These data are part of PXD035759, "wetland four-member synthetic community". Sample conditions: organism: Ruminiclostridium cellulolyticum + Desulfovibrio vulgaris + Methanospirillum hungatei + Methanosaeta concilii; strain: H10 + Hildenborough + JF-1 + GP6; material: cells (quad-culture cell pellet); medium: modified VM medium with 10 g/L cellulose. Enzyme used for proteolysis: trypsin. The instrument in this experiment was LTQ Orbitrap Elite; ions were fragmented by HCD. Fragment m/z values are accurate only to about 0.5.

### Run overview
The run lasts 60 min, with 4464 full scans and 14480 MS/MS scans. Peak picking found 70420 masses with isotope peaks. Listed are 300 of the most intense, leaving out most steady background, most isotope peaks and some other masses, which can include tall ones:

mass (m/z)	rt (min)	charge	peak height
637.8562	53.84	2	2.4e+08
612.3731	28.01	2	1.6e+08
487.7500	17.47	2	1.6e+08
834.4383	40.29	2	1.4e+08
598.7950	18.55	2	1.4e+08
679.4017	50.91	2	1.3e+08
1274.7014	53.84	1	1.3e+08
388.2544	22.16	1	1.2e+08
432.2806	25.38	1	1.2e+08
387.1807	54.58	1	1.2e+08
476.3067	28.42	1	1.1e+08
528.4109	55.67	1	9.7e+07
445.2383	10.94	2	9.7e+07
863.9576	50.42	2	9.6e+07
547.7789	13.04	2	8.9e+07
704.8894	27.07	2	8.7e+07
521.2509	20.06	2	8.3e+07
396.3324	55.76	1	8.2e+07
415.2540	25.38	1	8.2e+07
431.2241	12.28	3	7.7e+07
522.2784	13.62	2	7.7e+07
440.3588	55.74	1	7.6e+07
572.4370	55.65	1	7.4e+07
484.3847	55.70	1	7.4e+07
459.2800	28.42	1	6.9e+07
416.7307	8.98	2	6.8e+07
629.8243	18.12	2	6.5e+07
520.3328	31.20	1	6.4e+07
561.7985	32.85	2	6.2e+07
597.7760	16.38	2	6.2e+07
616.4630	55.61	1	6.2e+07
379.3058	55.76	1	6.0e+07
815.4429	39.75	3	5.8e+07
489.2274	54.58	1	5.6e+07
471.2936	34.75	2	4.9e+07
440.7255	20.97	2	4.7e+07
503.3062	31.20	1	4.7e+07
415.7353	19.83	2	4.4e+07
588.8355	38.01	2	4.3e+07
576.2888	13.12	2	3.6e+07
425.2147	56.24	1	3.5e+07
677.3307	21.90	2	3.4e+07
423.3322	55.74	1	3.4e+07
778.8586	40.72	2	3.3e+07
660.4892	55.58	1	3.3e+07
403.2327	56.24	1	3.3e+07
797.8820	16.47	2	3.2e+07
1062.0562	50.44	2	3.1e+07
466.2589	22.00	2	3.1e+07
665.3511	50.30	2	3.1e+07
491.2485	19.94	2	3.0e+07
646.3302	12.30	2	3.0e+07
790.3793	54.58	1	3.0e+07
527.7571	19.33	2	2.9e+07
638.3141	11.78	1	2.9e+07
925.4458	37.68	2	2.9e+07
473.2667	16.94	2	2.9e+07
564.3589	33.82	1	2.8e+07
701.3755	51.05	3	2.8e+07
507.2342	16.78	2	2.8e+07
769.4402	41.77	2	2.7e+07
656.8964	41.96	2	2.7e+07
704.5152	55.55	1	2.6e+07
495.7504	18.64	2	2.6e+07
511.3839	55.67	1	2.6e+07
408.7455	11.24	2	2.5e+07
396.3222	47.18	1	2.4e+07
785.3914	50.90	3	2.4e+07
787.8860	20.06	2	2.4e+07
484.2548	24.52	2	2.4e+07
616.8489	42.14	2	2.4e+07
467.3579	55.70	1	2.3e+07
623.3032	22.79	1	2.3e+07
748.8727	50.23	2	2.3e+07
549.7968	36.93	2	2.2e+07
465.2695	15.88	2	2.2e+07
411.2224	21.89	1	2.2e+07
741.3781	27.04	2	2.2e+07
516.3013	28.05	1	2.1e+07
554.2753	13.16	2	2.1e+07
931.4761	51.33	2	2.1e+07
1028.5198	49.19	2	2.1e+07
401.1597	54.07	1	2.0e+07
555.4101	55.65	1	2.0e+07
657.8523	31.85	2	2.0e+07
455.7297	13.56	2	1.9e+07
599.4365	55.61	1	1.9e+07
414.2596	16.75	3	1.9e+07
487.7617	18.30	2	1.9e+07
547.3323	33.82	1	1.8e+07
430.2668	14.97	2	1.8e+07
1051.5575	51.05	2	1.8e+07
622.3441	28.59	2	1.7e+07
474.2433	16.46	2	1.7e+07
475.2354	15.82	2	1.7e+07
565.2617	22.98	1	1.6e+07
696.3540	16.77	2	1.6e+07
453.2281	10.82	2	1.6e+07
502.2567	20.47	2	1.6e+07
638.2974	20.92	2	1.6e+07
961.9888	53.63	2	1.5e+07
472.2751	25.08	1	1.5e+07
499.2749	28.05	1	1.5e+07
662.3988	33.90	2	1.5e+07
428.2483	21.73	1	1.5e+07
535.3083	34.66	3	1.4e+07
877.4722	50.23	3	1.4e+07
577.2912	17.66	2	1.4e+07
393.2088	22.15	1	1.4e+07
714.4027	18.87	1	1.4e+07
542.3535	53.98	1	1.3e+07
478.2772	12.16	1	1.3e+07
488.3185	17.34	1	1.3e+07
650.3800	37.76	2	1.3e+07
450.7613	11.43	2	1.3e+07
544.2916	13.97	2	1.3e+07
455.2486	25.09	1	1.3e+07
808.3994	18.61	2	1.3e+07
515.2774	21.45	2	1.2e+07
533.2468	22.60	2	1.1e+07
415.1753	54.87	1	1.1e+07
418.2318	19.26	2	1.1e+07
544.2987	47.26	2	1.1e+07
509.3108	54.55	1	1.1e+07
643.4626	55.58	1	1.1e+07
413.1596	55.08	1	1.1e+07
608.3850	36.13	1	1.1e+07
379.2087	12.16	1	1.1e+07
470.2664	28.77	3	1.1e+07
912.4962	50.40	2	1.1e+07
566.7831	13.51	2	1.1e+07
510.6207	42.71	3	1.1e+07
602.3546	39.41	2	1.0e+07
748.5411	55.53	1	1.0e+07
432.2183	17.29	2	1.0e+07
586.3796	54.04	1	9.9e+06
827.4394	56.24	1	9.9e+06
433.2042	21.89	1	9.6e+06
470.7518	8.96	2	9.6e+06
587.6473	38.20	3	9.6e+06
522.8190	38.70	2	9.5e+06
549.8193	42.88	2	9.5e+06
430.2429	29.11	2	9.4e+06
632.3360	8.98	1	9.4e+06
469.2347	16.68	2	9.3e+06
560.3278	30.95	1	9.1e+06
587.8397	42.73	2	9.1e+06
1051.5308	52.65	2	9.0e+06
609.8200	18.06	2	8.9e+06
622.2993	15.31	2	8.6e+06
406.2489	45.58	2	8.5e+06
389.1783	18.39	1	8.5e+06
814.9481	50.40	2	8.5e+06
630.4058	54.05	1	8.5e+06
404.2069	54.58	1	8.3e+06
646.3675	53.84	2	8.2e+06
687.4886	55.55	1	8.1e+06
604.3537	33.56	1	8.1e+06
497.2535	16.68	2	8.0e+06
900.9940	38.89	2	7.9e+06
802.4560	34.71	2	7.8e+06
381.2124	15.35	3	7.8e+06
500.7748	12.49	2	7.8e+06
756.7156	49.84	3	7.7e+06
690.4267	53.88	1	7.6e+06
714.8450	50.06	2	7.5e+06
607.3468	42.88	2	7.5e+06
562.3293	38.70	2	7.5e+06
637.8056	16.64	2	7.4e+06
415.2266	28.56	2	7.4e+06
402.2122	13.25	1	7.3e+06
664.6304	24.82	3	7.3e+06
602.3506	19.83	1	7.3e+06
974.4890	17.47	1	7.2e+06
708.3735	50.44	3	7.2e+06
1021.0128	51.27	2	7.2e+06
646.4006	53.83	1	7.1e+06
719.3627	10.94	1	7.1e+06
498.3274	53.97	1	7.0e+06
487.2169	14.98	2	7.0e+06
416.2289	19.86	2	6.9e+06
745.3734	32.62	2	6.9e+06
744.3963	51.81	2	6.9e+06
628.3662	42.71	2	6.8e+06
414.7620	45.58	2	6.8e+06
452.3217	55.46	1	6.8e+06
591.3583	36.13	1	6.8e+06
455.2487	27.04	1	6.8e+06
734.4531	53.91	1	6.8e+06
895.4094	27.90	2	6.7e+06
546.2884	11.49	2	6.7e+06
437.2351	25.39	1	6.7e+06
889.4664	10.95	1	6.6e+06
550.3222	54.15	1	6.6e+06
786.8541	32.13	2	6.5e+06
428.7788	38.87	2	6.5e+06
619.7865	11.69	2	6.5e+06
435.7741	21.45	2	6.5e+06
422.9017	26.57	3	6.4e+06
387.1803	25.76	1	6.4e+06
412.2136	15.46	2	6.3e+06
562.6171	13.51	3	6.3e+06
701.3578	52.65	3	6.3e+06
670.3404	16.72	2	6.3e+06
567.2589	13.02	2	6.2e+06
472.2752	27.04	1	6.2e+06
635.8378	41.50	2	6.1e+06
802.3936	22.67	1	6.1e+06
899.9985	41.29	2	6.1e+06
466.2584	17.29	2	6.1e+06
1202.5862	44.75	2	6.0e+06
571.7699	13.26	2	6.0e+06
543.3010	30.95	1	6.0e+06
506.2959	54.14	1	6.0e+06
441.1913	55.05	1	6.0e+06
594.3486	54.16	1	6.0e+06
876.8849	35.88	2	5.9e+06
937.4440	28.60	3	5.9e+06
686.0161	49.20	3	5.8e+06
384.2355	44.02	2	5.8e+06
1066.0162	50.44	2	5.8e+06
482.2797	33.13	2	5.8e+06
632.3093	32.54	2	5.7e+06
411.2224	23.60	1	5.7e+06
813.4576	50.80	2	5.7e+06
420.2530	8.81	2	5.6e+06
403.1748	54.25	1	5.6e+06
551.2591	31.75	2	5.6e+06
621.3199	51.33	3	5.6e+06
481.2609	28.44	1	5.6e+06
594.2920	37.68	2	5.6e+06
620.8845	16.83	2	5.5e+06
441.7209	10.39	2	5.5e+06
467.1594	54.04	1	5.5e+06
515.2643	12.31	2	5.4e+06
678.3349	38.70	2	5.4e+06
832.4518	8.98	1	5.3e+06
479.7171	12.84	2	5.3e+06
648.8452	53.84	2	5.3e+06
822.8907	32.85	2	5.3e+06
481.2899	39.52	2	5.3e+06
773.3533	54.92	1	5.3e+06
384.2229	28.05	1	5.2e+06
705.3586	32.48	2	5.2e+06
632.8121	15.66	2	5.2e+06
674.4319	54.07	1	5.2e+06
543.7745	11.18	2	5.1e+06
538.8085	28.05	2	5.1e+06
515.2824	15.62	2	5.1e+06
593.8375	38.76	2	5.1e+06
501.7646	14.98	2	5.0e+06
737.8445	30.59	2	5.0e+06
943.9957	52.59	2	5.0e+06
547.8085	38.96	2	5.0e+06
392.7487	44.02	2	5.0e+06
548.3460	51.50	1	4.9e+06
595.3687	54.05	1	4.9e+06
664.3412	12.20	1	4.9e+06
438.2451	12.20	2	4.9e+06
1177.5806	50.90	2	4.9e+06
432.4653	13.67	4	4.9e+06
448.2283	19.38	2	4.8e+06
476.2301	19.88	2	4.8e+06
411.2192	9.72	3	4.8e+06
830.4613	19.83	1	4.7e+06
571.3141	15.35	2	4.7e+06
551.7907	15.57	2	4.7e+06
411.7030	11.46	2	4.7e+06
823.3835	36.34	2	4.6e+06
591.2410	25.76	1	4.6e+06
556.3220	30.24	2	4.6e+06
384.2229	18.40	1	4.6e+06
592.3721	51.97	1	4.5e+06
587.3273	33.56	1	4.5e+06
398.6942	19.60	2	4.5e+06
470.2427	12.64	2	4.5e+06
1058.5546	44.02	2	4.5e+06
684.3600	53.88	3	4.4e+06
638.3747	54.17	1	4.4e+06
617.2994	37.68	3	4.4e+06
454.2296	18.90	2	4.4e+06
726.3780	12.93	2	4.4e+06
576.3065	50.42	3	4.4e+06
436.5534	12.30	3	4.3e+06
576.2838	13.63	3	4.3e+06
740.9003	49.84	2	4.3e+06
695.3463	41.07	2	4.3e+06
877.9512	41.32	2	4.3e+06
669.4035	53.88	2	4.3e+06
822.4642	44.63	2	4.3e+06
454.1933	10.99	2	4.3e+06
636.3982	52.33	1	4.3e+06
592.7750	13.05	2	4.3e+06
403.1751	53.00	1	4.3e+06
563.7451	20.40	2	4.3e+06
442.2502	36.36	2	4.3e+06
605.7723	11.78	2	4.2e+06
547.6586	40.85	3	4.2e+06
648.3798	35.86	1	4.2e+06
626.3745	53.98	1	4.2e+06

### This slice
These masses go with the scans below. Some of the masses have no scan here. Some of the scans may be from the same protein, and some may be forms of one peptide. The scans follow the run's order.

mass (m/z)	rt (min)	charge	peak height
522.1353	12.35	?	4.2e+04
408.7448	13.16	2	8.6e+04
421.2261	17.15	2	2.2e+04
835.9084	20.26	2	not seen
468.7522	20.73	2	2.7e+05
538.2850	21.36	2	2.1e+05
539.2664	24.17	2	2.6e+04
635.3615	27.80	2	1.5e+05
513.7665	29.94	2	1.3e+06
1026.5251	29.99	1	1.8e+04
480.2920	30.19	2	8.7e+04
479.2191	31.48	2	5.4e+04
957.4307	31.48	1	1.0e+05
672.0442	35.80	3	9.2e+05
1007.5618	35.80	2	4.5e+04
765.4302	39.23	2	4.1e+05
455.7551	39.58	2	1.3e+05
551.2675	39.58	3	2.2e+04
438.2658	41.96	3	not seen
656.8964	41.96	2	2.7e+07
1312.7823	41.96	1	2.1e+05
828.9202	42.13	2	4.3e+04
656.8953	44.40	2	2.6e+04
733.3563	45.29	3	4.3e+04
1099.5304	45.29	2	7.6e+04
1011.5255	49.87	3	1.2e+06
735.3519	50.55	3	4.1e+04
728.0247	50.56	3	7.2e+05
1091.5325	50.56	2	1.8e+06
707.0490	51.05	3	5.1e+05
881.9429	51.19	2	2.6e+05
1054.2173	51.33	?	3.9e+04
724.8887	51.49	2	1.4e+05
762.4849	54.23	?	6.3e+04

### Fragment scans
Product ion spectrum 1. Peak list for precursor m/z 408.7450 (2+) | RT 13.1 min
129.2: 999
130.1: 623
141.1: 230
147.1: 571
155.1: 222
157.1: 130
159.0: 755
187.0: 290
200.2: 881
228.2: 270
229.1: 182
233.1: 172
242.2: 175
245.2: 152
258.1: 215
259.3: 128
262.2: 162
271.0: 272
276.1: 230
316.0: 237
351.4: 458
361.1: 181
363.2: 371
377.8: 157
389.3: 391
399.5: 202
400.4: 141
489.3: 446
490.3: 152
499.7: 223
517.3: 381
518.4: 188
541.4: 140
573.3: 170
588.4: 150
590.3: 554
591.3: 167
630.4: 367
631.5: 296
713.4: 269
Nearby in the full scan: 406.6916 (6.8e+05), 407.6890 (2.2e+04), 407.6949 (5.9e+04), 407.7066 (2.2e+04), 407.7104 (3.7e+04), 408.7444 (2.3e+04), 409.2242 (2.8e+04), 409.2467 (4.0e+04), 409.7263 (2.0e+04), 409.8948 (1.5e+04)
Proposed sequence: DAIKIEK
Confidence: 90%
From: SLH domain-containing protein (Ccel_3398, B8I1Q1)
Marked peaks:
129.2,y1-H2O+
159.0,a2+
147.1,y1+
351.4,y6++
389.3,y3+
517.3,y4+
630.4,y5+
187.0,b2+
316.0,y5++
276.1,y2+
258.1,y2-H2O+
541.4,b5+

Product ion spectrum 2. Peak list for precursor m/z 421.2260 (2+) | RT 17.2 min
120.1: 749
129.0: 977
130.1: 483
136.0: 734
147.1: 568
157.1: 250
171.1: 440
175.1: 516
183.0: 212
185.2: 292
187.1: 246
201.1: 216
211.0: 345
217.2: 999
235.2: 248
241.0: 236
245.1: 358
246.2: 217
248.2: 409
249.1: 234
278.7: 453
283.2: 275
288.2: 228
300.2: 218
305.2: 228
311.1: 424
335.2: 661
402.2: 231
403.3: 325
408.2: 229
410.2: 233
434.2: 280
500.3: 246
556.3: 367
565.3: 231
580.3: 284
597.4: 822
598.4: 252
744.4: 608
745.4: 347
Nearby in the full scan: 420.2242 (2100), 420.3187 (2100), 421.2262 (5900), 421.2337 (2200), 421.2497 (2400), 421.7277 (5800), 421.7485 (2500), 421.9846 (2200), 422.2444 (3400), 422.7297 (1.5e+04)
Proposed sequence: unidentified

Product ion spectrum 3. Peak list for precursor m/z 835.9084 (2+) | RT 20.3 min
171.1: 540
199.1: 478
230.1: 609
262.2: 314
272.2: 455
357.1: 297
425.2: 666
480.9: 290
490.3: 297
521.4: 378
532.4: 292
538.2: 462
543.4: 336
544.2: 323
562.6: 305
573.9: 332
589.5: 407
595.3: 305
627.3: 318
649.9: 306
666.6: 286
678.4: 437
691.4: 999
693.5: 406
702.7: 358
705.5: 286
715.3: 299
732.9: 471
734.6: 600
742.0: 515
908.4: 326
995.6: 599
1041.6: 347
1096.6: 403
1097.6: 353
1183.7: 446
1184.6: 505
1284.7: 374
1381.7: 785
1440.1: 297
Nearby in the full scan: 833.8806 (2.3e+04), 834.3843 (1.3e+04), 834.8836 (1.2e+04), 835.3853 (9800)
Proposed sequence: STTPTSTSSSPVLYDK
Confidence: 99%
From: Uncharacterized protein (Ccel_2923, B8I8B7)
Marked peaks:
691.4,y13++
1381.7,y13+
425.2,y3+
734.6,y6+
995.6,y9+
171.1,b2-H2O+
742.0,y14++
538.2,y4+
272.2,b3-H2O+
1183.7,y11+
1096.6,y10+
1284.7,y12+
1097.6,y10+ 13C
908.4,y8+
262.2,y2+ or a3+

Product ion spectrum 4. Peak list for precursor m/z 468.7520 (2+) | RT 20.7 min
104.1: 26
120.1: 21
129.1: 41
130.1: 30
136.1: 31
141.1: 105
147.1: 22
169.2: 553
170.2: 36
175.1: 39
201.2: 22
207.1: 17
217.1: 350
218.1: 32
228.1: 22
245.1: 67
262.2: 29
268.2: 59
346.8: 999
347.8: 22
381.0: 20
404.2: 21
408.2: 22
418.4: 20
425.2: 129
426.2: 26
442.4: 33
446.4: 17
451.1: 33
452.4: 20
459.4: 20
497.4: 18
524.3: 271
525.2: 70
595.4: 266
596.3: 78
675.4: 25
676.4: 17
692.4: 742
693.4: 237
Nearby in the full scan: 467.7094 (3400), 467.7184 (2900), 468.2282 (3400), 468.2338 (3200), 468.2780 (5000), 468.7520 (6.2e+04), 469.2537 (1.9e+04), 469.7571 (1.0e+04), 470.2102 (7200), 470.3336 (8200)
Proposed sequence: LMPAVYSR
Confidence: 99%
From: cellulase (Ccel_2162, B8I471)
Marked peaks:
346.8,y6++
692.4,y6+
217.1,a2+
524.3,y4+
595.4,y5+
693.4,y6+ 13C
425.2,y3+
596.3,y5+ 13C
525.2,y4+ 13C
175.1,y1+
136.1,imm(Y)
262.2,y2+
426.2,y3+ 13C
104.1,imm(M)
408.2,y3-NH3+

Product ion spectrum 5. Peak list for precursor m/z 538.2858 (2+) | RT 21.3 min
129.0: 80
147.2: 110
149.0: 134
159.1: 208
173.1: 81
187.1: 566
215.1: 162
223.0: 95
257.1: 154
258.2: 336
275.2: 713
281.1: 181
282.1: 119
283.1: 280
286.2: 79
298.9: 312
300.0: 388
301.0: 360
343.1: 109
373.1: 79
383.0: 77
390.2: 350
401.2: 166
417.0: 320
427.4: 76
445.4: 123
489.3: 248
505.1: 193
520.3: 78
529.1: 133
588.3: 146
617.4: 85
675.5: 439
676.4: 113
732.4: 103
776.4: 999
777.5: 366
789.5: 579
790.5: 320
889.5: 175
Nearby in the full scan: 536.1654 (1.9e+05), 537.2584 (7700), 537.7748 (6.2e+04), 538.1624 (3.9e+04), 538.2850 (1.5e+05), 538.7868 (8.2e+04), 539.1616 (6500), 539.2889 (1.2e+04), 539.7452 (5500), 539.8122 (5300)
Proposed sequence: DAITSVVDQK
Confidence: 99%
From: cellulase (Ccel_2162, B8I471)
Marked peaks:
776.4,y7+
275.2,y2+
187.1,b2+
675.5,y6+
300.0,b3+
777.5,y7+ 13C
390.2,y3+
258.2,y2-NH3+
489.3,y4+
159.1,a2+
889.5,y8+
401.2,b4+
257.1,y2-H2O+
588.3,y5+
529.1,parent-H2O++
445.4,y8++
676.4,y6+ 13C
147.2,y1+
129.0,y1-H2O+
383.0,b4-H2O+

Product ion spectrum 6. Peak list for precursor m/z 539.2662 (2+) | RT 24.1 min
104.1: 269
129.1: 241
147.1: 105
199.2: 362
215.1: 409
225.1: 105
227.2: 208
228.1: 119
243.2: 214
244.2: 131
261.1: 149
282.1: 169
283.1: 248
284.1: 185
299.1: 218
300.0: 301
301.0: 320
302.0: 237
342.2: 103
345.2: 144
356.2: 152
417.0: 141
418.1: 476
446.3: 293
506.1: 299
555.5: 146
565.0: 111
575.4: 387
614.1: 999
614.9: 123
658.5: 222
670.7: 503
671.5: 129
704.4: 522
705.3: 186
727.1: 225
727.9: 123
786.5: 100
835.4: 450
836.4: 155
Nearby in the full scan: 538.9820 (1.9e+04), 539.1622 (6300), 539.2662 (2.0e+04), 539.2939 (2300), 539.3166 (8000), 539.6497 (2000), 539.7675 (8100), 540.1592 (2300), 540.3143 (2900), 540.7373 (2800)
Proposed sequence: ELMEETGLR
Confidence: 99%
From: NUDIX hydrolase (Ccel_1753, B8I2W1)
Marked peaks:
704.4,y6+
418.1,y7++
835.4,y7+
215.1,a2+
575.4,y5+
446.3,y4+
104.1,imm(M)
243.2,b2+
705.3,y6+ 13C
836.4,y7+ 13C
356.2,b3-H2O+
345.2,y3+
225.1,b2-H2O+

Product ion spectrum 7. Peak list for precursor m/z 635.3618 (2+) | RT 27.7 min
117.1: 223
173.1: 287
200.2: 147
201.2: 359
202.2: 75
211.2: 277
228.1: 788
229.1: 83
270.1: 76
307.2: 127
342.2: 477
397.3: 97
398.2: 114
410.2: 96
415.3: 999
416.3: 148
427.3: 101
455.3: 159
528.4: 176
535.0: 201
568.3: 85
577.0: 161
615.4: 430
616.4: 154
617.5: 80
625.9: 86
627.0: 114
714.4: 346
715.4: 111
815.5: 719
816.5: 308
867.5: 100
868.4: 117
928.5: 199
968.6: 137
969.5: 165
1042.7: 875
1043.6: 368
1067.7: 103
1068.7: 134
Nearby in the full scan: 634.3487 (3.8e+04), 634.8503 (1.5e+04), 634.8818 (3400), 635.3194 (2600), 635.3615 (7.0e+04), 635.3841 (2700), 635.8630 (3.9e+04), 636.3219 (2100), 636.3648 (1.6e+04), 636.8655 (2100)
Proposed sequence: VQNLTVSLPNGK
Confidence: 99%
From: NUDIX hydrolase (Ccel_1753, B8I2W1)
Marked peaks:
415.3,y4+
1042.7,y10+
228.1,b2+
815.5,y8+
342.2,b3+
615.4,y6+
1043.6,y10+ 13C
714.4,y7+
816.5,y8+ 13C
211.2,b2-NH3+
928.5,y9+
528.4,y5+
577.0,y11-H2O++
455.3,b4+
616.4,y6+ 13C
416.3,y4+ 13C
200.2,a2+
398.2,y4-NH3+
715.4,y7+ 13C
427.3,a4+
397.3,y4-H2O+

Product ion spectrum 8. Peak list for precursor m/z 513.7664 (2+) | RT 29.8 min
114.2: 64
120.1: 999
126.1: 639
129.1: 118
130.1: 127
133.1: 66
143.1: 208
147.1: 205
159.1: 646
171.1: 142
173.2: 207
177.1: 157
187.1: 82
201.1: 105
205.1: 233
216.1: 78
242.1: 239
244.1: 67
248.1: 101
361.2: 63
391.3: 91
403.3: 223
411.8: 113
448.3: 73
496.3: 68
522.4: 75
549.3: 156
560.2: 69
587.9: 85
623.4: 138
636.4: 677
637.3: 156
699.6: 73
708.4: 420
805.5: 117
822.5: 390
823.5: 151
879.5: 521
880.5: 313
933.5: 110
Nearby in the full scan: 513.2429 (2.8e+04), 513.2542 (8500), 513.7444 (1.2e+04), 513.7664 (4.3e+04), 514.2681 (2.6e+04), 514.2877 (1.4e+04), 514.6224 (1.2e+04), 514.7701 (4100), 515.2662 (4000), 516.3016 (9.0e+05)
Proposed sequence: FGWSTSTIK
Confidence: 99%
From: cellulase (Ccel_2162, B8I471)
Marked peaks:
636.4,y6+
159.1,imm(W)
879.5,y8+
822.5,y7+
242.1,y2-H2O+
205.1,b2+
147.1,y1+
177.1,a2+
549.3,y5+
637.3,y6+ 13C
823.5,y7+ 13C
130.1,y1-NH3+
129.1,y1-H2O+
805.5,y7-NH3+
411.8,y7++
391.3,b3+
187.1,b2-H2O+
448.3,y4+
361.2,y3+

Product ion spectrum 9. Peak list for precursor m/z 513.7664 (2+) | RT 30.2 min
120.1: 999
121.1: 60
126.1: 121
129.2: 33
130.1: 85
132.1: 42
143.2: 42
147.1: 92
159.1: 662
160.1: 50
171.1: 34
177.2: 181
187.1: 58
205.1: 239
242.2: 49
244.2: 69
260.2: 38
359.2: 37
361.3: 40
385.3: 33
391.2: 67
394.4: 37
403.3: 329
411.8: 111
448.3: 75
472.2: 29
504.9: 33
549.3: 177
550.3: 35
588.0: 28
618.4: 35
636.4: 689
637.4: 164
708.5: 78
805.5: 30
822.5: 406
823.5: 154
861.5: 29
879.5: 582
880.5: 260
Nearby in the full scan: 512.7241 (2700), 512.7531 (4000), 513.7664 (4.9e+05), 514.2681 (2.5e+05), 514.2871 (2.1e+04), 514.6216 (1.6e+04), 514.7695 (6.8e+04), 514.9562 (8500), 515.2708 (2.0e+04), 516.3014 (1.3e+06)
The same precursor as scan 8 and at about the same time. Shared peaks include scan 8's y1+, y3+, y4+, y5+, y6+, y7+, y7++ and y8+.
Proposed sequence: FGWSTSTIK
Confidence: 99%
From: cellulase (Ccel_2162, B8I471)
Marked peaks:
636.4,y6+
159.1,imm(W)
879.5,y8+
822.5,y7+
880.5,b8+
205.1,b2+
177.2,a2+
549.3,y5+
637.4,y6+ 13C
823.5,y7+ 13C
411.8,y7++
147.1,y1+
130.1,y1-NH3+
448.3,y4+
391.2,b3+
187.1,b2-H2O+
242.2,y2-H2O+
361.3,y3+
260.2,y2+
618.4,y6-H2O+
550.3,y5+ 13C
504.9,parent-H2O++
129.2,y1-H2O+
805.5,y7-NH3+
861.5,y8-H2O+

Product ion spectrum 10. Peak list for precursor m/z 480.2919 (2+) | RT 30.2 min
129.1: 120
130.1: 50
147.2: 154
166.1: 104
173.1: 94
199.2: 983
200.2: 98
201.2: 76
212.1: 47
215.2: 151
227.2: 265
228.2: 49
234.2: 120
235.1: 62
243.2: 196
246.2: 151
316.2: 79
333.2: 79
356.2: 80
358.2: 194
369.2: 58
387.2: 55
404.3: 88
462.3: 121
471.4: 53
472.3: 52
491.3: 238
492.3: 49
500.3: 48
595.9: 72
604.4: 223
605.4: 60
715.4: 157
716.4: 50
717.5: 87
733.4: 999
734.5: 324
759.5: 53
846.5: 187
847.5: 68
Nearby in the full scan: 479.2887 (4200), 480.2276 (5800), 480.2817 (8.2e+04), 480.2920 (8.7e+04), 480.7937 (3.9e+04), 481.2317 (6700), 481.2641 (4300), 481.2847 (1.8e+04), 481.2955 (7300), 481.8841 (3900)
Proposed sequence: LIEISGLSK
Confidence: 98%
From: ABC transporter related (Ccel_0966, B8I968)
Marked peaks:
733.4,y7+
199.2,a2+
734.5,y7+ 13C
227.2,b2+
491.3,y5+
604.4,y6+
358.2,y7-H2O++
846.5,y8+
715.4,y7-H2O+
147.2,y1+
246.2,y5++
129.1,y1-H2O+
234.2,y2+
404.3,y4+
356.2,b3+
847.5,y8+ 13C
605.4,y6+ 13C
387.2,y4-NH3+
471.4,parent-H2O++
492.3,y5+ 13C

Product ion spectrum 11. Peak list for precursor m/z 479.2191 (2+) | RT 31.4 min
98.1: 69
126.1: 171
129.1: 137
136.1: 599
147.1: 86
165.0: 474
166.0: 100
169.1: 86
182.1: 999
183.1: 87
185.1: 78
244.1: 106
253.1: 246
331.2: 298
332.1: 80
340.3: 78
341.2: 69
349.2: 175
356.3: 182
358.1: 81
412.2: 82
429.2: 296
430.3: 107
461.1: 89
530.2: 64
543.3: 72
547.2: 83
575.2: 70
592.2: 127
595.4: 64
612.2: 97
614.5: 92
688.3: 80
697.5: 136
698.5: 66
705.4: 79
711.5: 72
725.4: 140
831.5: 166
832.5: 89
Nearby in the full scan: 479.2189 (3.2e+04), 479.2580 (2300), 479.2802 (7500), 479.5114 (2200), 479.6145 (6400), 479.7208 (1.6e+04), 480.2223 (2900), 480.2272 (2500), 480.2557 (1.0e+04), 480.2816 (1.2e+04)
Proposed sequence: NENAYLAY
Confidence: 99%
From: cellulase (Ccel_2162, B8I471)
Marked peaks:
182.1,y1+
136.1,imm(Y)
165.0,y1-NH3+
429.2,b4+
253.1,y2+
592.2,b5+
430.3,b4+ 13C
244.1,b2+
412.2,b4-NH3+
358.1,b3+
688.3,b6-NH3+
705.4,b6+
340.3,b3-H2O+
575.2,b5-NH3+

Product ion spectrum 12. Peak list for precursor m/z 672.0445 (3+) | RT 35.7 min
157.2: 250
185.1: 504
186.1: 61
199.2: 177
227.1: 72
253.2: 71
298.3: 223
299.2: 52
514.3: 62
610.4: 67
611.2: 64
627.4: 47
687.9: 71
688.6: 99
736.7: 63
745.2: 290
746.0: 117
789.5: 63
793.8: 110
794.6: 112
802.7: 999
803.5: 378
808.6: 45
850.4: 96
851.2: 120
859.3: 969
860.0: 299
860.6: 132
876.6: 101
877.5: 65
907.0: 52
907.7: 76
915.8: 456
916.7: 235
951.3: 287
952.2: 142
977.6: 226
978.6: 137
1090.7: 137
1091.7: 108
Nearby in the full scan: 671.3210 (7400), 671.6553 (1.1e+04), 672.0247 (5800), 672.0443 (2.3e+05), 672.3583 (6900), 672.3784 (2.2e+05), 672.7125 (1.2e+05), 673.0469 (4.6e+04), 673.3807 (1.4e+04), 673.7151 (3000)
Proposed sequence: IAIIDNGNLLTSGTKEQVK
Confidence: 99%
From: ABC transporter related (Ccel_0966, B8I968)
Marked peaks:
802.7,y15++
859.3,y16++
185.1,b2+
915.8,y17++
745.2,y14++
951.3,y18++
157.2,a2+
977.6,y9+
298.3,b3+
1090.7,y10+
978.6,y9+ 13C
1091.7,y10+ 13C
876.6,y8+
687.9,y13++
877.5,y8+ 13C
789.5,y7+

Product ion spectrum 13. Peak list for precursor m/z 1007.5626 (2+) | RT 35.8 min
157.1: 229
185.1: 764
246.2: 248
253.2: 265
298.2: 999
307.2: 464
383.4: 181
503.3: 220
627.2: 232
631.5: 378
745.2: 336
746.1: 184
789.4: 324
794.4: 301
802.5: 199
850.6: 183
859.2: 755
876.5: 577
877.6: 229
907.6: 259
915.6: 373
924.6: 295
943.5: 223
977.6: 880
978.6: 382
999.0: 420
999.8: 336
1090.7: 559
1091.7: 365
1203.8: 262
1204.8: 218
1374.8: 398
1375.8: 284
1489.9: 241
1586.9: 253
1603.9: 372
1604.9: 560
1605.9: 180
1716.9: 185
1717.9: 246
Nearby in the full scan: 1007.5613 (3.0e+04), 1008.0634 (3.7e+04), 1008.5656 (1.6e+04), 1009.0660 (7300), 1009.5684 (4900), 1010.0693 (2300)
The same neutral mass as scan 12, at another charge and at about the same time. The peaks in common include scan 12's y7+, y8+, y9+, y10+, y14++, y15++, y16++ and y17++.
Proposed sequence: IAIIDNGNLLTSGTKEQVK
Confidence: 99%
From: ABC transporter related (Ccel_0966, B8I968)
Marked peaks:
298.2,b3+
977.6,y9+
185.1,b2+
859.2,y16++
876.5,y8+
1090.7,y10+
999.0,parent-H2O++
1374.8,y13+
978.6,y9+ 13C
631.5,y5+
915.6,y17++
1603.9,y15+
1091.7,y10+ 13C
745.2,y14++
789.4,y7+
794.4,b8-NH3+
924.6,b9+
1375.8,y13+ 13C
1203.8,y11+
907.6,b9-NH3+
1586.9,y15-NH3+
246.2,y2+
1717.9,y16+ 13C
157.1,a2+
877.6,y8+ 13C
503.3,y4+
1204.8,y11+ 13C
802.5,y15++
1716.9,y16+
383.4,a4+

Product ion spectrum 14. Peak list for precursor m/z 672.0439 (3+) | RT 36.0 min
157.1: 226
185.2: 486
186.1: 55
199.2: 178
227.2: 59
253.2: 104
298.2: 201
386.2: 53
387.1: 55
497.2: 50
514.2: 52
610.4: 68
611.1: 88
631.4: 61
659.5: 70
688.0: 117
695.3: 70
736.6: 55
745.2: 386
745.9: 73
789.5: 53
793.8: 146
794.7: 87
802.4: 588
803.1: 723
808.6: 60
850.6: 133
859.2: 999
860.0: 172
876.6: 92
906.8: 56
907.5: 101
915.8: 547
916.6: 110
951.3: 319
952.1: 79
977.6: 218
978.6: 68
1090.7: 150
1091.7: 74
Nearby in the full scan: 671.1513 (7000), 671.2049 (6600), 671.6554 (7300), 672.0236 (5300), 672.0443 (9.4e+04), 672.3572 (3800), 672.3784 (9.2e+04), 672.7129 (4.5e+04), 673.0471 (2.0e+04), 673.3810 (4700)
Same neutral mass as scan 13, in a different charge state and at about the same time. The peaks in common include scan 13's y7+, y8+, y9+, y10+, y14++, y15++, y16++ and y17++.
Proposed sequence: IAIIDNGNLLTSGTKEQVK
Confidence: 99%
From: ABC transporter related (Ccel_0966, B8I968)
Marked peaks:
859.2,y16++
802.4,y15++
915.8,y17++
185.2,b2+
745.2,y14++
951.3,y18++
157.1,a2+
977.6,y9+
298.2,b3+
1090.7,y10+
688.0,y13++
876.6,y8+
611.1,y17+++
1091.7,y10+ 13C
659.5,y12++
978.6,y9+ 13C
631.4,y5+
789.5,y7+
497.2,y14+++

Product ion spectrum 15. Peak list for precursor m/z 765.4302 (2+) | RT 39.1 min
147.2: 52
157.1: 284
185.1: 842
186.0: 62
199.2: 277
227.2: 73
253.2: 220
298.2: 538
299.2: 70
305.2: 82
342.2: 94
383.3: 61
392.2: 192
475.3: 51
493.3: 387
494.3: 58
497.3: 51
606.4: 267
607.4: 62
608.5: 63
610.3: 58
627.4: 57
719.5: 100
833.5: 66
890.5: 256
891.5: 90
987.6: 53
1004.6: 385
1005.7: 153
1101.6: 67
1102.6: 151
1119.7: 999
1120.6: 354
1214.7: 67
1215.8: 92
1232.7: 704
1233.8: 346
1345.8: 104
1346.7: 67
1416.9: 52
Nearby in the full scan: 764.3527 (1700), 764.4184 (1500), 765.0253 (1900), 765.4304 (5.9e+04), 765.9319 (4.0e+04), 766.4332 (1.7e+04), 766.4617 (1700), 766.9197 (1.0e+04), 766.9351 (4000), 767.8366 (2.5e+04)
Against scan 14, the neutral mass is about 484.26 Da lighter. The peaks in common include that scan's b2+ and b3+. Shifted by that mass: that scan's y5+ to 147.2 (y1+ here), y7+ to 305.2 (y3+ here), y8+ to 392.2 (y4+ here), y9+ to 493.3 (y5+ here), y10+ to 606.4 (y6+ here).
Proposed sequence: IAIIDNGNLLTSGTK
Confidence: 99%
From: ABC transporter related (Ccel_0966, B8I968)
Marked peaks:
1119.7,y11+
185.1,b2+
1232.7,y12+
298.2,b3+
493.3,y5+
1004.6,y10+
1120.6,y11+ 13C
1233.8,y12+ 13C
157.1,a2+
606.4,y6+
890.5,y9+
392.2,y4+
1005.7,y10+ 13C
1102.6,y11-NH3+
1345.8,y13+
719.5,y7+
1215.8,y12-NH3+
891.5,y9+ 13C
305.2,y3+
1214.7,y12-H2O+
1101.6,y11-H2O+
1346.7,y13+ 13C
833.5,y8+
607.4,y6+ 13C
383.3,a4+
494.3,y5+ 13C
987.6,y10-NH3+
1416.9,y14+
147.2,y1+
475.3,y5-H2O+

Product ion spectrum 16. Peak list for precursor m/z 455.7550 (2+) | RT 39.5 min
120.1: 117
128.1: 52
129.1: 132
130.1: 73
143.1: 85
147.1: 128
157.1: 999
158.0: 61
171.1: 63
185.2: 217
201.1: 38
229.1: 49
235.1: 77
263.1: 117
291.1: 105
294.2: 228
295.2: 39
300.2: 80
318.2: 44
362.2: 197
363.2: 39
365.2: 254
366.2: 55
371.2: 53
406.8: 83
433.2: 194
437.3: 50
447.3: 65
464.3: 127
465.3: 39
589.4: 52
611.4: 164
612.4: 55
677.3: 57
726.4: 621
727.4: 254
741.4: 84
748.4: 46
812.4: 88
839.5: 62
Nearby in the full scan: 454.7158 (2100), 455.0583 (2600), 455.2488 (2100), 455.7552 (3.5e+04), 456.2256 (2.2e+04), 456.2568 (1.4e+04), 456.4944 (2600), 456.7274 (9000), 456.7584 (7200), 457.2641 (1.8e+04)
Proposed sequence: ALDFVAFK
Confidence: 99%
From: cellulase (Ccel_2162, B8I471)
Marked peaks:
157.1,a2+
726.4,y6+
365.2,y3+
727.4,y6+ 13C
294.2,y2+
185.2,b2+
611.4,y5+
129.1,y1-H2O+
147.1,y1+
464.3,y4+
120.1,imm(F)
300.2,b3+
839.5,y7+
612.4,y5+ 13C
366.2,y3+ 13C
589.4,a6+
465.3,y4+ 13C

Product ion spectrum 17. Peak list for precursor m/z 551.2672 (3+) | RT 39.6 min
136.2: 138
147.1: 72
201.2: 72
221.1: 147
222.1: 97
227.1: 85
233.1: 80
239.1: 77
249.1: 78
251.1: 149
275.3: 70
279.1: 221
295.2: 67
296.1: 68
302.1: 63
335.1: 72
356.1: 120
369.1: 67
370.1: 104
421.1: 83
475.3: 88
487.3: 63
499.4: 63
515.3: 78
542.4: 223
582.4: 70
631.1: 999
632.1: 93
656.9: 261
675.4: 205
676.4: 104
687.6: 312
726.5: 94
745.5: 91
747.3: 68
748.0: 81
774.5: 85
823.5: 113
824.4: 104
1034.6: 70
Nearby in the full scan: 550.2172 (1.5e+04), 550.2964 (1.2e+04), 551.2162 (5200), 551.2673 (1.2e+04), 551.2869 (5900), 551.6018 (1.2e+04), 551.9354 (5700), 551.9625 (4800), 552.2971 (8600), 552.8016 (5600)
Proposed sequence: YDLPEEMVAEAEKK
Confidence: 99%
From: Regulatory protein RecX (MCON_0807, F4BY95, Methanothrix soehngenii)
Marked peaks:
631.1,y11++
687.6,y12++
279.1,b2+
675.4,y6+
251.1,a2+
136.2,imm(Y)
676.4,y6+ 13C
475.3,y4+
774.5,y7+
421.1,y11+++
147.1,y1+
275.3,y2+
1034.6,y9+
582.4,y10++
747.3,b6+

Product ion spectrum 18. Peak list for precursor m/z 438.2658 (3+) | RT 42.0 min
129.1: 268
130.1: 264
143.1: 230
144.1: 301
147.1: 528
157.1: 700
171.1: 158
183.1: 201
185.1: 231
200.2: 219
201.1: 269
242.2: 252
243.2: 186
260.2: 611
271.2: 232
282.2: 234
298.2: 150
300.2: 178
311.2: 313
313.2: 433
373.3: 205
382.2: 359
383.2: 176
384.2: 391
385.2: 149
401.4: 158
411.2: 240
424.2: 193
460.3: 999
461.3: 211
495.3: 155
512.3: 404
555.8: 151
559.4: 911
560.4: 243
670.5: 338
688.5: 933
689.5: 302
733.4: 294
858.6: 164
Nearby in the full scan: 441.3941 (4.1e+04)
Proposed sequence: ALQAAGLEVSLIK
Confidence: 99%
From: Small ribosomal subunit protein uS11 (rpsK, B8I806)
Marked peaks:
460.3,y4+
688.5,y6+
559.4,y5+
157.1,a2+
260.2,y2+
147.1,y1+
313.2,b3+ or b7++
512.3,b6+
384.2,b4+
689.5,y6+ 13C
129.1,y1-H2O+
242.2,y2-H2O+
560.4,y5+ 13C
185.1,b2+
461.3,y4+ 13C
373.3,y3+
858.6,y8+
401.4,y7++
495.3,b6-NH3+

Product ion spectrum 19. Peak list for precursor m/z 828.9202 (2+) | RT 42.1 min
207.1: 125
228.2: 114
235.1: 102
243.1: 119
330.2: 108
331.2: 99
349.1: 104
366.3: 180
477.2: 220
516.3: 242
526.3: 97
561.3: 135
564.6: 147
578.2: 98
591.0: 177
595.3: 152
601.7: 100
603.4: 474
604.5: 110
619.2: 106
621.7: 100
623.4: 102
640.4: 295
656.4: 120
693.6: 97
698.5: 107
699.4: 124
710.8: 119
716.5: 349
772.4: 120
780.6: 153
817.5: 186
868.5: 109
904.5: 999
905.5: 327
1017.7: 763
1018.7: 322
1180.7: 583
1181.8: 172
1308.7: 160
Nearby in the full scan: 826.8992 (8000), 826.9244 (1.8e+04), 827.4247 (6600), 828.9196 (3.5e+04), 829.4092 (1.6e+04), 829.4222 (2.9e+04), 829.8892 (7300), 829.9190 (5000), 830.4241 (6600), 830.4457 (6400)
Proposed sequence: FSNQYLSTLSGGNLR
Confidence: 99%
From: ABC transporter related (Ccel_0966, B8I968)
Marked peaks:
904.5,y9+
1017.7,y10+
1180.7,y11+
603.4,y6+
716.5,y7+
905.5,y9+ 13C
1018.7,y10+ 13C
640.4,b5+
516.3,y5+
477.2,b4+
817.5,y8+
591.0,y11++
1181.8,y11+ 13C
1308.7,y12+
207.1,a2+
699.4,y7-NH3+
604.5,y6+ 13C
698.5,y7-H2O+
349.1,b3+
235.1,b2+
623.4,b5-NH3+

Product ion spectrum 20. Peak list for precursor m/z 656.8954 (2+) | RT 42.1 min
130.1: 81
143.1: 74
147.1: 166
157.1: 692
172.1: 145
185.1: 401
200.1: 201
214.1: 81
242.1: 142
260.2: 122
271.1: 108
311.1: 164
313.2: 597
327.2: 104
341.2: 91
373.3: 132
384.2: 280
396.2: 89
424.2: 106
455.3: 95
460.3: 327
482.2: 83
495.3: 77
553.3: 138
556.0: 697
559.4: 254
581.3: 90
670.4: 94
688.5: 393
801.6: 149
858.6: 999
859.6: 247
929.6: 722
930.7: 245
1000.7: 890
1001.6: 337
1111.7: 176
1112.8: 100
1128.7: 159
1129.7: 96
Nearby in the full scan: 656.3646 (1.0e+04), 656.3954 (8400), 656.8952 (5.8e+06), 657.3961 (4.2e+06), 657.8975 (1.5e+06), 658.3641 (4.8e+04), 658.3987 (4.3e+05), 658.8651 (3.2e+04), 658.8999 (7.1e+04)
Same neutral mass as scan 18, at another charge and at about the same time. Recurring here: that scan's b4+, y1+, y2+, y3+, y4+, y5+, y6+ and y8+.
Proposed sequence: ALQAAGLEVSLIK
Confidence: 99%
From: Small ribosomal subunit protein uS11 (rpsK, B8I806)
Marked peaks:
858.6,y8+
1000.7,y10+
929.6,y9+
556.0,y11-H2O++
157.1,a2+
313.2,b3+
185.1,b2+
688.5,y6+
1001.6,y10+ 13C
460.3,y4+
384.2,b4+
559.4,y5+
859.6,y8+ 13C
930.7,y9+ 13C
1111.7,y11-NH3+
147.1,y1+
1128.7,y11+
801.6,y7+
373.3,y3+
260.2,y2+
1112.8,y11-NH3+ 13C
1129.7,y11+ 13C
455.3,b5+
670.4,y6-H2O+
130.1,y1-NH3+
495.3,b6-NH3+

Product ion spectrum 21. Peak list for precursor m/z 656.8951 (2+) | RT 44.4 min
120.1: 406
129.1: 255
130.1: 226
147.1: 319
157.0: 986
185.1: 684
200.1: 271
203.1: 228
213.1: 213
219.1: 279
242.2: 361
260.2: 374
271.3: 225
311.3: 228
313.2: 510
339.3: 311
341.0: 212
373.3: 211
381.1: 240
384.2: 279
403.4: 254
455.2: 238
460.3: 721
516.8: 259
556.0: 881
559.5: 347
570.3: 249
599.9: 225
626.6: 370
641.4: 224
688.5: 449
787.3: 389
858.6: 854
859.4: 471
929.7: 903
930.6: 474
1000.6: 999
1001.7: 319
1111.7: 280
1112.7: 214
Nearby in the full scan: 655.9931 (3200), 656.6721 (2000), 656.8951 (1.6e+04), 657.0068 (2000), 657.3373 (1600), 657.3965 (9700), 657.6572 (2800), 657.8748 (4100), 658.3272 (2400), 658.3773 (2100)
Same neutral mass as scan 18, at another charge, but 2 min later. Shared peaks include scan 18's b4+, y1+, y2+, y3+, y4+, y5+, y6+ and y8+.
Proposed sequence: ALQAAGLEVSLIK
Confidence: 99%
From: Small ribosomal subunit protein uS11 (rpsK, B8I806)
Marked peaks:
1000.6,y10+
157.0,a2+
929.7,y9+
858.6,y8+
460.3,y4+
185.1,b2+
313.2,b3+
930.6,y9+ 13C
859.4,y8+ 13C
688.5,y6+
260.2,y2+
242.2,y2-H2O+
559.5,y5+
1001.7,y10+ 13C
147.1,y1+
1111.7,y11-NH3+
384.2,b4+
129.1,y1-H2O+
455.2,b5+
1112.7,y11-NH3+ 13C
373.3,y3+

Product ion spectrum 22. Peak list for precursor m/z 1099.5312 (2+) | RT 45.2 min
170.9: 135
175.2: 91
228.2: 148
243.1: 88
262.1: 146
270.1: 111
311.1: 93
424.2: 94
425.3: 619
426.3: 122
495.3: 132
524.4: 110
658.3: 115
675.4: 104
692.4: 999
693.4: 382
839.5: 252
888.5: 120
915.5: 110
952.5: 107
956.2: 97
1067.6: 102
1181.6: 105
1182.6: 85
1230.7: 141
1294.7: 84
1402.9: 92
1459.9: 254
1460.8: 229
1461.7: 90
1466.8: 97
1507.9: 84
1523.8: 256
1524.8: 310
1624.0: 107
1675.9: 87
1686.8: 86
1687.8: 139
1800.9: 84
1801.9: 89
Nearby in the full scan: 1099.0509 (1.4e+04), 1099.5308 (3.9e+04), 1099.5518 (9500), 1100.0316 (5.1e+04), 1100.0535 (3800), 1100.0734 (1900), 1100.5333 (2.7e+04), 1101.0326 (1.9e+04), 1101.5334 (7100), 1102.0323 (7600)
Against scan 4, the neutral mass is about 1261.56 Da heavier. Recurring here: that scan's y1+, y2+, y3+, y4+ and y6+.
Proposed sequence: GLVQNYGGDLNDLM(+15.99)PAVYSR
Confidence: 99%
From: cellulase (Ccel_2162, B8I471)
Marked peaks:
692.4,y6+
425.3,y3+
693.4,y6+ 13C
1523.8,y14+
839.5,y7+
262.1,y2+
495.3,b5-NH3+
426.3,y3+ 13C
658.3,b6-NH3+
270.1,b3+
524.4,y4+
952.5,y8+
1181.6,y10+
675.4,b6+
1067.6,y9+
956.2,y17-H2O++
1466.8,y13+
175.2,y1+
1801.9,y16+ 13C
1686.8,y15+
1182.6,y10+ 13C
1294.7,y11+
1800.9,y16+

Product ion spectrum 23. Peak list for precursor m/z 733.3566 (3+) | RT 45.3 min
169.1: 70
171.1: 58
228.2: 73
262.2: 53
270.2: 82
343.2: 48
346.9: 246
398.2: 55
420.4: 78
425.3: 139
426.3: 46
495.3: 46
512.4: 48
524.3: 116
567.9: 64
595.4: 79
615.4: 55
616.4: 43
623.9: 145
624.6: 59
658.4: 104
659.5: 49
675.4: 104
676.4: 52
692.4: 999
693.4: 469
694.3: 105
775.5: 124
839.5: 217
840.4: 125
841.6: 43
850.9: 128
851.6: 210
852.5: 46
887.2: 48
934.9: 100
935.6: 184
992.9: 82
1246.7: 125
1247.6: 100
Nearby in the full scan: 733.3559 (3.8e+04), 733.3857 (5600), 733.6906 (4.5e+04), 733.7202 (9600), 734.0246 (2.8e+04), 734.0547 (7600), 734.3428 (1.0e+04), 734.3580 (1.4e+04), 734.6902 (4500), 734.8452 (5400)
The same neutral mass as scan 22, in a different charge state and at about the same time. The peaks in common include scan 22's b3+, b6+, y2+, y3+, y4+, y6+ and y7+.
Proposed sequence: GLVQNYGGDLNDLM(+15.99)PAVYSR
Confidence: 99%
From: cellulase (Ccel_2162, B8I471)
Marked peaks:
692.4,y6+
693.4,y6+ 13C
346.9,y6++
839.5,y7+
623.9,b12++
425.3,y3+
1246.7,b12+
840.4,y7+ 13C
524.3,y4+
675.4,b6+
658.4,b6-NH3+
1247.6,b12+ 13C
270.2,b3+
595.4,y5+
420.4,y7++
171.1,b2+
398.2,b4+
262.2,y2+
676.4,b6+ 13C
659.5,b6-NH3+ 13C
512.4,b5+
426.3,y3+ 13C
495.3,b5-NH3+

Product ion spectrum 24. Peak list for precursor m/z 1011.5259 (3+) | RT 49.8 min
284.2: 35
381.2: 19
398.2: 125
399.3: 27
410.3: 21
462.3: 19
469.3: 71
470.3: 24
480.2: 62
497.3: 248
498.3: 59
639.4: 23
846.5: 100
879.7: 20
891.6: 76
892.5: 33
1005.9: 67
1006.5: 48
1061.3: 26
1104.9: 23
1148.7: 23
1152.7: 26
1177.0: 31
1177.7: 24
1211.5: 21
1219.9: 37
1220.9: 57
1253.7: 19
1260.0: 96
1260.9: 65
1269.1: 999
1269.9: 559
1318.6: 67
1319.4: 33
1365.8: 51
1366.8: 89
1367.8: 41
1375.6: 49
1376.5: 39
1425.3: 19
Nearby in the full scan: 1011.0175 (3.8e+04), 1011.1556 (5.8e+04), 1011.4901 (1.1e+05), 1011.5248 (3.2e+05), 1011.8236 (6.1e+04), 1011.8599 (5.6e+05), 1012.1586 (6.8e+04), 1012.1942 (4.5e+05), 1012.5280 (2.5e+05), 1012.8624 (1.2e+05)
Proposed sequence: SPVNVPSGSSGPVTLATDLTNGNHTIELVR
Confidence: 90%
From: cellulase (Ccel_2162, B8I471)
Marked peaks:
1269.1,y25++
497.3,b5+
398.2,b4+
846.5,y25+++
1260.0,y25-H2O++ or y25-NH3++
1366.8,y12+
469.3,a5+
1005.9,parent-H2O+++
1318.6,y26++
480.2,b5-NH3+
1375.6,y27++
1367.8,y12+ 13C
284.2,b3+
1177.0,y23++
399.3,b4+ 13C
1152.7,y10+
1061.3,y20++
1104.9,y21++
1253.7,y11+

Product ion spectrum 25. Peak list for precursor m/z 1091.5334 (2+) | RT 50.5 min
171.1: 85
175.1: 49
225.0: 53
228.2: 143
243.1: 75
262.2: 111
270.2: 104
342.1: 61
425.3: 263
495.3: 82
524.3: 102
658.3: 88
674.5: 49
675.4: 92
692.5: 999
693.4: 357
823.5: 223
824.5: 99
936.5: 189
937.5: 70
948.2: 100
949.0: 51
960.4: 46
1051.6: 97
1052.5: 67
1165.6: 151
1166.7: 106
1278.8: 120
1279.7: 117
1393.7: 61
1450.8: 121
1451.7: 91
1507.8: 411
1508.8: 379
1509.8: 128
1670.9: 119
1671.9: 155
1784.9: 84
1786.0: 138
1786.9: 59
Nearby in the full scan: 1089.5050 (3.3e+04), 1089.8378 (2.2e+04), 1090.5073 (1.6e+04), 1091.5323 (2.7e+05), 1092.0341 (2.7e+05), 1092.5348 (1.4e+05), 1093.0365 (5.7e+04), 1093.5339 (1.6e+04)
Compared with scan 22, the neutral mass is about 16.00 Da lighter. Recurring here: that scan's b3+, b6+, y1+, y2+, y3+, y4+ and y6+. Shifted by that mass: scan 22's y7+ to 823.5, y8+ to 936.5, y9+ to 1051.6, y10+ to 1165.6, y11+ to 1278.8.
Proposed sequence: GLVQNYGGDLNDLMPAVYSR
Confidence: 99%
From: cellulase (Ccel_2162, B8I471)
Marked peaks:
692.5,y6+
1507.8,y14+
1508.8,y14+ 13C
693.4,y6+ 13C
425.3,y3+
823.5,y7+
936.5,y8+
1165.6,y10+
1450.8,y13+
1278.8,y11+
1670.9,y15+
1279.7,y11+ 13C
262.2,y2+
1166.7,y10+ 13C
270.2,b3+
524.3,y4+
948.2,y17-H2O++
824.5,y7+ 13C
1051.6,y9+
675.4,b6+
1451.7,y13+ 13C
658.3,b6-NH3+
171.1,b2+
1784.9,y16+
495.3,b5-NH3+
937.5,y8+ 13C
1052.5,y9+ 13C
1393.7,y12+
674.5,y6-H2O+
175.1,y1+

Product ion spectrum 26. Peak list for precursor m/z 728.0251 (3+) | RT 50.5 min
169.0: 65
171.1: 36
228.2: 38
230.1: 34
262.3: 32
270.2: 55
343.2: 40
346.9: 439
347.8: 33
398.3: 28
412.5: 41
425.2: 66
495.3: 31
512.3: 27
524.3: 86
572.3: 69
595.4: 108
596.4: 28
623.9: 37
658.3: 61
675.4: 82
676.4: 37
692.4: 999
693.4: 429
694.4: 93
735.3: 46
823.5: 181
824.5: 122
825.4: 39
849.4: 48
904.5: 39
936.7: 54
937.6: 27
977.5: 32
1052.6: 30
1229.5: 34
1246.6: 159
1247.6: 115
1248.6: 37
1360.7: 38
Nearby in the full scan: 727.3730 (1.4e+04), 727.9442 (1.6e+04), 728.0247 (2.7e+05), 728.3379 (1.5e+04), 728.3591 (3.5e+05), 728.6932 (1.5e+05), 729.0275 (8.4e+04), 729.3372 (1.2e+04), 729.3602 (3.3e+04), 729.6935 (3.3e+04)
The same neutral mass as scan 25, in a different charge state and at about the same time. Recurring here: scan 25's b3+, b6+, y2+, y3+, y4+, y6+, y7+ and y8+.
Proposed sequence: GLVQNYGGDLNDLMPAVYSR
Confidence: 99%
From: cellulase (Ccel_2162, B8I471)
Marked peaks:
692.4,y6+
346.9,y6++
693.4,y6+ 13C
823.5,y7+
1246.6,b12+
824.5,y7+ 13C
1247.6,b12+ 13C
595.4,y5+
524.3,y4+
675.4,b6+
425.2,y3+
658.3,b6-NH3+
270.2,b3+
936.7,y8+
412.5,y7++
904.5,b9+
623.9,b12++
676.4,b6+ 13C
171.1,b2+
262.3,y2+
495.3,b5-NH3+
596.4,y5+ 13C
398.3,b4+
512.3,b5+
937.6,y8+ 13C

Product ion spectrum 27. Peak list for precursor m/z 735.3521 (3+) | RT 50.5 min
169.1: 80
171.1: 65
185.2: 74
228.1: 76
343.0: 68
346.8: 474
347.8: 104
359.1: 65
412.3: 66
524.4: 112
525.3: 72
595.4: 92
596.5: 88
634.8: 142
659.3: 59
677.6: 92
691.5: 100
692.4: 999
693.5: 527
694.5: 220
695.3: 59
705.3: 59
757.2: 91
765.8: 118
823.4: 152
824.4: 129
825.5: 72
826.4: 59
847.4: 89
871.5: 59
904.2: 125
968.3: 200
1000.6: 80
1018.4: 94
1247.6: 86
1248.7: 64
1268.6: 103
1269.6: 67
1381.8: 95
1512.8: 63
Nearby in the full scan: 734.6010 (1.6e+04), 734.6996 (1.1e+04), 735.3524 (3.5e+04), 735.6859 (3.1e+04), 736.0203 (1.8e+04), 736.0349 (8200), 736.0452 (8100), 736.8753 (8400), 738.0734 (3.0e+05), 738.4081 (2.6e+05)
Proposed sequence: GLVQNYGGDLNDLMPAVYSR with a sodium ion in place of a proton (+21.982 Da); the site is not settled
Confidence: 40%
From: cellulase (Ccel_2162, B8I471), if the peptide is right
Marked peaks:
692.4,y6+
693.5,y6+ 13C
346.8,y6++
968.3,y17++
823.4,y7+
634.8,b12++
904.2,y16++
765.8,y14++
524.4,y4+
1268.6,b12+
691.5,b13++
1381.8,b13+
595.4,y5+
757.2,b14++
1269.6,b12+ 13C
412.3,y7++
171.1,b2+
1512.8,b14+

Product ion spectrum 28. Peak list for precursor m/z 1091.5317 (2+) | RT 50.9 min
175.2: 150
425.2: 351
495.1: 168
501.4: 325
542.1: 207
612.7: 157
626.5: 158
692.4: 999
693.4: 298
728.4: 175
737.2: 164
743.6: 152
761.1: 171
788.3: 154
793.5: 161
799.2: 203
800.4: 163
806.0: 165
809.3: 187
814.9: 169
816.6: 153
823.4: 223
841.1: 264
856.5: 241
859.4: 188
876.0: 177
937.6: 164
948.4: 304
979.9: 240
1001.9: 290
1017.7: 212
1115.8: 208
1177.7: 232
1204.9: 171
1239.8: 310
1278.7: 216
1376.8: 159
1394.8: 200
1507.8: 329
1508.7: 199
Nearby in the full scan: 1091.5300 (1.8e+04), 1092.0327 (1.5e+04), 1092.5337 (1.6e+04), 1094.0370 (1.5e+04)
Same precursor as scan 25 and at about the same time. Recurring here: that scan's y1+, y3+, y6+, y7+, y11+ and y14+.
Proposed sequence: GLVQNYGGDLNDLMPAVYSR
Confidence: 90%
From: cellulase (Ccel_2162, B8I471)
Marked peaks:
692.4,y6+
425.2,y3+
1507.8,y14+
693.4,y6+ 13C
823.4,y7+
1278.7,y11+
1017.7,b10+
1508.7,y14+ 13C
175.2,y1+

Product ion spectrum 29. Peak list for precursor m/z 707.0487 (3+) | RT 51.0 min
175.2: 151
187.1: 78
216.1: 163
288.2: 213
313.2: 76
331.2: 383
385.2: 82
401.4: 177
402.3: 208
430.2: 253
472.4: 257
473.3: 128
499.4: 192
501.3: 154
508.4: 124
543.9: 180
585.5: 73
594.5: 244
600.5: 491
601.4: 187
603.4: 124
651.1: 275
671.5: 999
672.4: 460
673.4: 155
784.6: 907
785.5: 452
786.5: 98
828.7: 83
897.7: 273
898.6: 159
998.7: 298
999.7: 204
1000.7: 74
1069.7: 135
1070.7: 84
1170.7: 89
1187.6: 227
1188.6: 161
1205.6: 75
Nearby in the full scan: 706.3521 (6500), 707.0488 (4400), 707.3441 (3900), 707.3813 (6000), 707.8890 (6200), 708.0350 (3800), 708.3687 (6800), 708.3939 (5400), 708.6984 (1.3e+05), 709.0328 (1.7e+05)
Proposed sequence: none found

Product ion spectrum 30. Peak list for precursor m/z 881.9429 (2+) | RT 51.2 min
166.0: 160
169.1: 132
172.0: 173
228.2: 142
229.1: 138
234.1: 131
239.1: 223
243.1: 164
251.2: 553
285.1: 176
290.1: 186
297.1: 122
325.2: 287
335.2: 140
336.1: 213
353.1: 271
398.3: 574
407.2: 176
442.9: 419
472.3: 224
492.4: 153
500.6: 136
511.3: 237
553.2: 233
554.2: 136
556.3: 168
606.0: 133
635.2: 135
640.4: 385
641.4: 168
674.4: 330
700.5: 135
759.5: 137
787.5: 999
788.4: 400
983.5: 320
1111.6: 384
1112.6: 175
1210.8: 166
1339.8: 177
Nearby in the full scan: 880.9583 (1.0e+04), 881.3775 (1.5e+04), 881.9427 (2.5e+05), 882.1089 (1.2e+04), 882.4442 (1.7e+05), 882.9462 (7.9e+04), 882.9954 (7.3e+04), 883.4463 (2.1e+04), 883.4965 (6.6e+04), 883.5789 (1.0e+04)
Proposed sequence: IHFIEFPVQVEANGY
Confidence: 99%
From: cellulase (Ccel_2162, B8I471)
Marked peaks:
787.5,b6+
398.3,b3+
251.2,b2+
442.9,b7++
788.4,b6+ 13C
640.4,b5+
1111.6,b9+
983.5,b8+
353.1,y3+
511.3,b4+
553.2,y5+
239.1,y2+
336.1,y3-NH3+
1339.8,b11+
407.2,y4-NH3+
1112.6,b9+ 13C
641.4,b5+ 13C
556.3,b9++
1210.8,b10+
492.4,b8++
335.2,y3-H2O+
759.5,a6+
635.2,y6-NH3+
606.0,b10++
234.1,b2-NH3+

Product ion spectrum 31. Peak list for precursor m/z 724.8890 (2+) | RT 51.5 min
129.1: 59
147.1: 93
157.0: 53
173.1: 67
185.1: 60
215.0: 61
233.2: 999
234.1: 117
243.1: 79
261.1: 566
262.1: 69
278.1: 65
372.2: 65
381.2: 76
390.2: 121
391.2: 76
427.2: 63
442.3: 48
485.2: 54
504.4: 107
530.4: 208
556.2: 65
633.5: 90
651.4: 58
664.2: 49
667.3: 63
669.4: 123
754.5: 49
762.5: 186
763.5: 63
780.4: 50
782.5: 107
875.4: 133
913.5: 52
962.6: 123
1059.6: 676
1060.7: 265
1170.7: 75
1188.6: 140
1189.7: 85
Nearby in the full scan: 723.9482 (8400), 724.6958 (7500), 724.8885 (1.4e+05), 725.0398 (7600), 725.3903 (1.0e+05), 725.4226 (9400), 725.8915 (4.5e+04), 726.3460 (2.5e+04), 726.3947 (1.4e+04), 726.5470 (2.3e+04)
Proposed sequence: FLEPSIEELLMK
Confidence: 99%
From: ABC transporter related (Ccel_0966, B8I968)
Marked peaks:
233.2,a2+
1059.6,y9+
261.1,b2+
1060.7,y9+ 13C
530.4,y9++
762.5,y6+
1188.6,y10+
875.4,y7+
962.6,y8+
669.4,b6-H2O+
390.2,b3+
504.4,y4+
147.1,y1+
633.5,y5+
1189.7,y10+ 13C
243.1,b2-H2O+
391.2,y3+
1170.7,y10-H2O+
556.2,b5-H2O+
278.1,y2+
372.2,b3-H2O+
763.5,y6+ 13C
129.1,y1-H2O+
651.4,y11++

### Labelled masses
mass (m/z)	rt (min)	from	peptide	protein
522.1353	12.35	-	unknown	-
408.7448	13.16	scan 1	DAIKIEK	SLH domain-containing protein (B8I1Q1)
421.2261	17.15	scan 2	unknown	-
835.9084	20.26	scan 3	STTPTSTSSSPVLYDK	Uncharacterized protein (B8I8B7)
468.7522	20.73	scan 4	LMPAVYSR	cellulase (B8I471)
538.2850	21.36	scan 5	DAITSVVDQK	cellulase (B8I471)
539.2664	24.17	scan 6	ELMEETGLR	NUDIX hydrolase (B8I2W1)
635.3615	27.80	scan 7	VQNLTVSLPNGK	NUDIX hydrolase (B8I2W1)
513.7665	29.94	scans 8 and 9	FGWSTSTIK	cellulase (B8I471)
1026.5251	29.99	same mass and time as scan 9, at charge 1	FGWSTSTIK	cellulase (B8I471)
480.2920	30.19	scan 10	LIEISGLSK	ABC transporter related (B8I968)
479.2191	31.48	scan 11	NENAYLAY	cellulase (B8I471)
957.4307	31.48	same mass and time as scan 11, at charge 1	NENAYLAY	cellulase (B8I471)
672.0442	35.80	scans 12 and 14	IAIIDNGNLLTSGTKEQVK	ABC transporter related (B8I968)
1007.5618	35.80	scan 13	IAIIDNGNLLTSGTKEQVK	ABC transporter related (B8I968)
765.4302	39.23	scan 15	IAIIDNGNLLTSGTK	ABC transporter related (B8I968)
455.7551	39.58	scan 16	ALDFVAFK	cellulase (B8I471)
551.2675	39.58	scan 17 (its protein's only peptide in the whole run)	YDLPEEMVAEAEKK	Regulatory protein RecX (F4BY95) (rests on one peptide)
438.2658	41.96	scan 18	ALQAAGLEVSLIK	rpsK
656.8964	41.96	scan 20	ALQAAGLEVSLIK	rpsK
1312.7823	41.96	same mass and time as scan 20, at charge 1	ALQAAGLEVSLIK	rpsK
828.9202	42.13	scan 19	FSNQYLSTLSGGNLR	ABC transporter related (B8I968)
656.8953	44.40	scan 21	ALQAAGLEVSLIK	rpsK
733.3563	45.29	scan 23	GLVQNYGGDLNDLM(+15.99)PAVYSR	cellulase (B8I471)
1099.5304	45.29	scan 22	GLVQNYGGDLNDLM(+15.99)PAVYSR	cellulase (B8I471)
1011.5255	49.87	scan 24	SPVNVPSGSSGPVTLATDLTNGNHTIELVR	cellulase (B8I471)
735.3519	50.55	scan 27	GLVQNYGGDLNDLMPAVYSR with a sodium ion in place of a proton (+21.982 Da) (unlocalised) (only a guess)	cellulase (B8I471), if the peptide is right
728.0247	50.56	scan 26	GLVQNYGGDLNDLMPAVYSR	cellulase (B8I471)
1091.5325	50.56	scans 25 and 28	GLVQNYGGDLNDLMPAVYSR	cellulase (B8I471)
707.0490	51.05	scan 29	unknown	-
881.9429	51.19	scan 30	IHFIEFPVQVEANGY	cellulase (B8I471)
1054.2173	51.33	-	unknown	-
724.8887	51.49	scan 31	FLEPSIEELLMK	ABC transporter related (B8I968)
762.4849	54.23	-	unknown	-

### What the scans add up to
- Scans 4, 5, 8, 9, 11, 16, 22, 23, 24, 25, 26, 28 and 30: 8 peptides of cellulase (Ccel_2162, B8I471). These scans cover residues 53-60, 128-136, 166-195, 253-260, 281-300, 377-386 and 394-408 of its 436 residues. Scan 27 may belong here too.
- Scans 6 and 7: 2 peptides of NUDIX hydrolase (Ccel_1753, B8I2W1). These scans cover residues 21-32 and 92-100 of its 180 residues.
- Scans 10, 12, 13, 14, 15, 19 and 31: 5 peptides of ABC transporter related (Ccel_0966, B8I968). These scans cover residues 113-136, 199-217 and 292-303 of its 310 residues.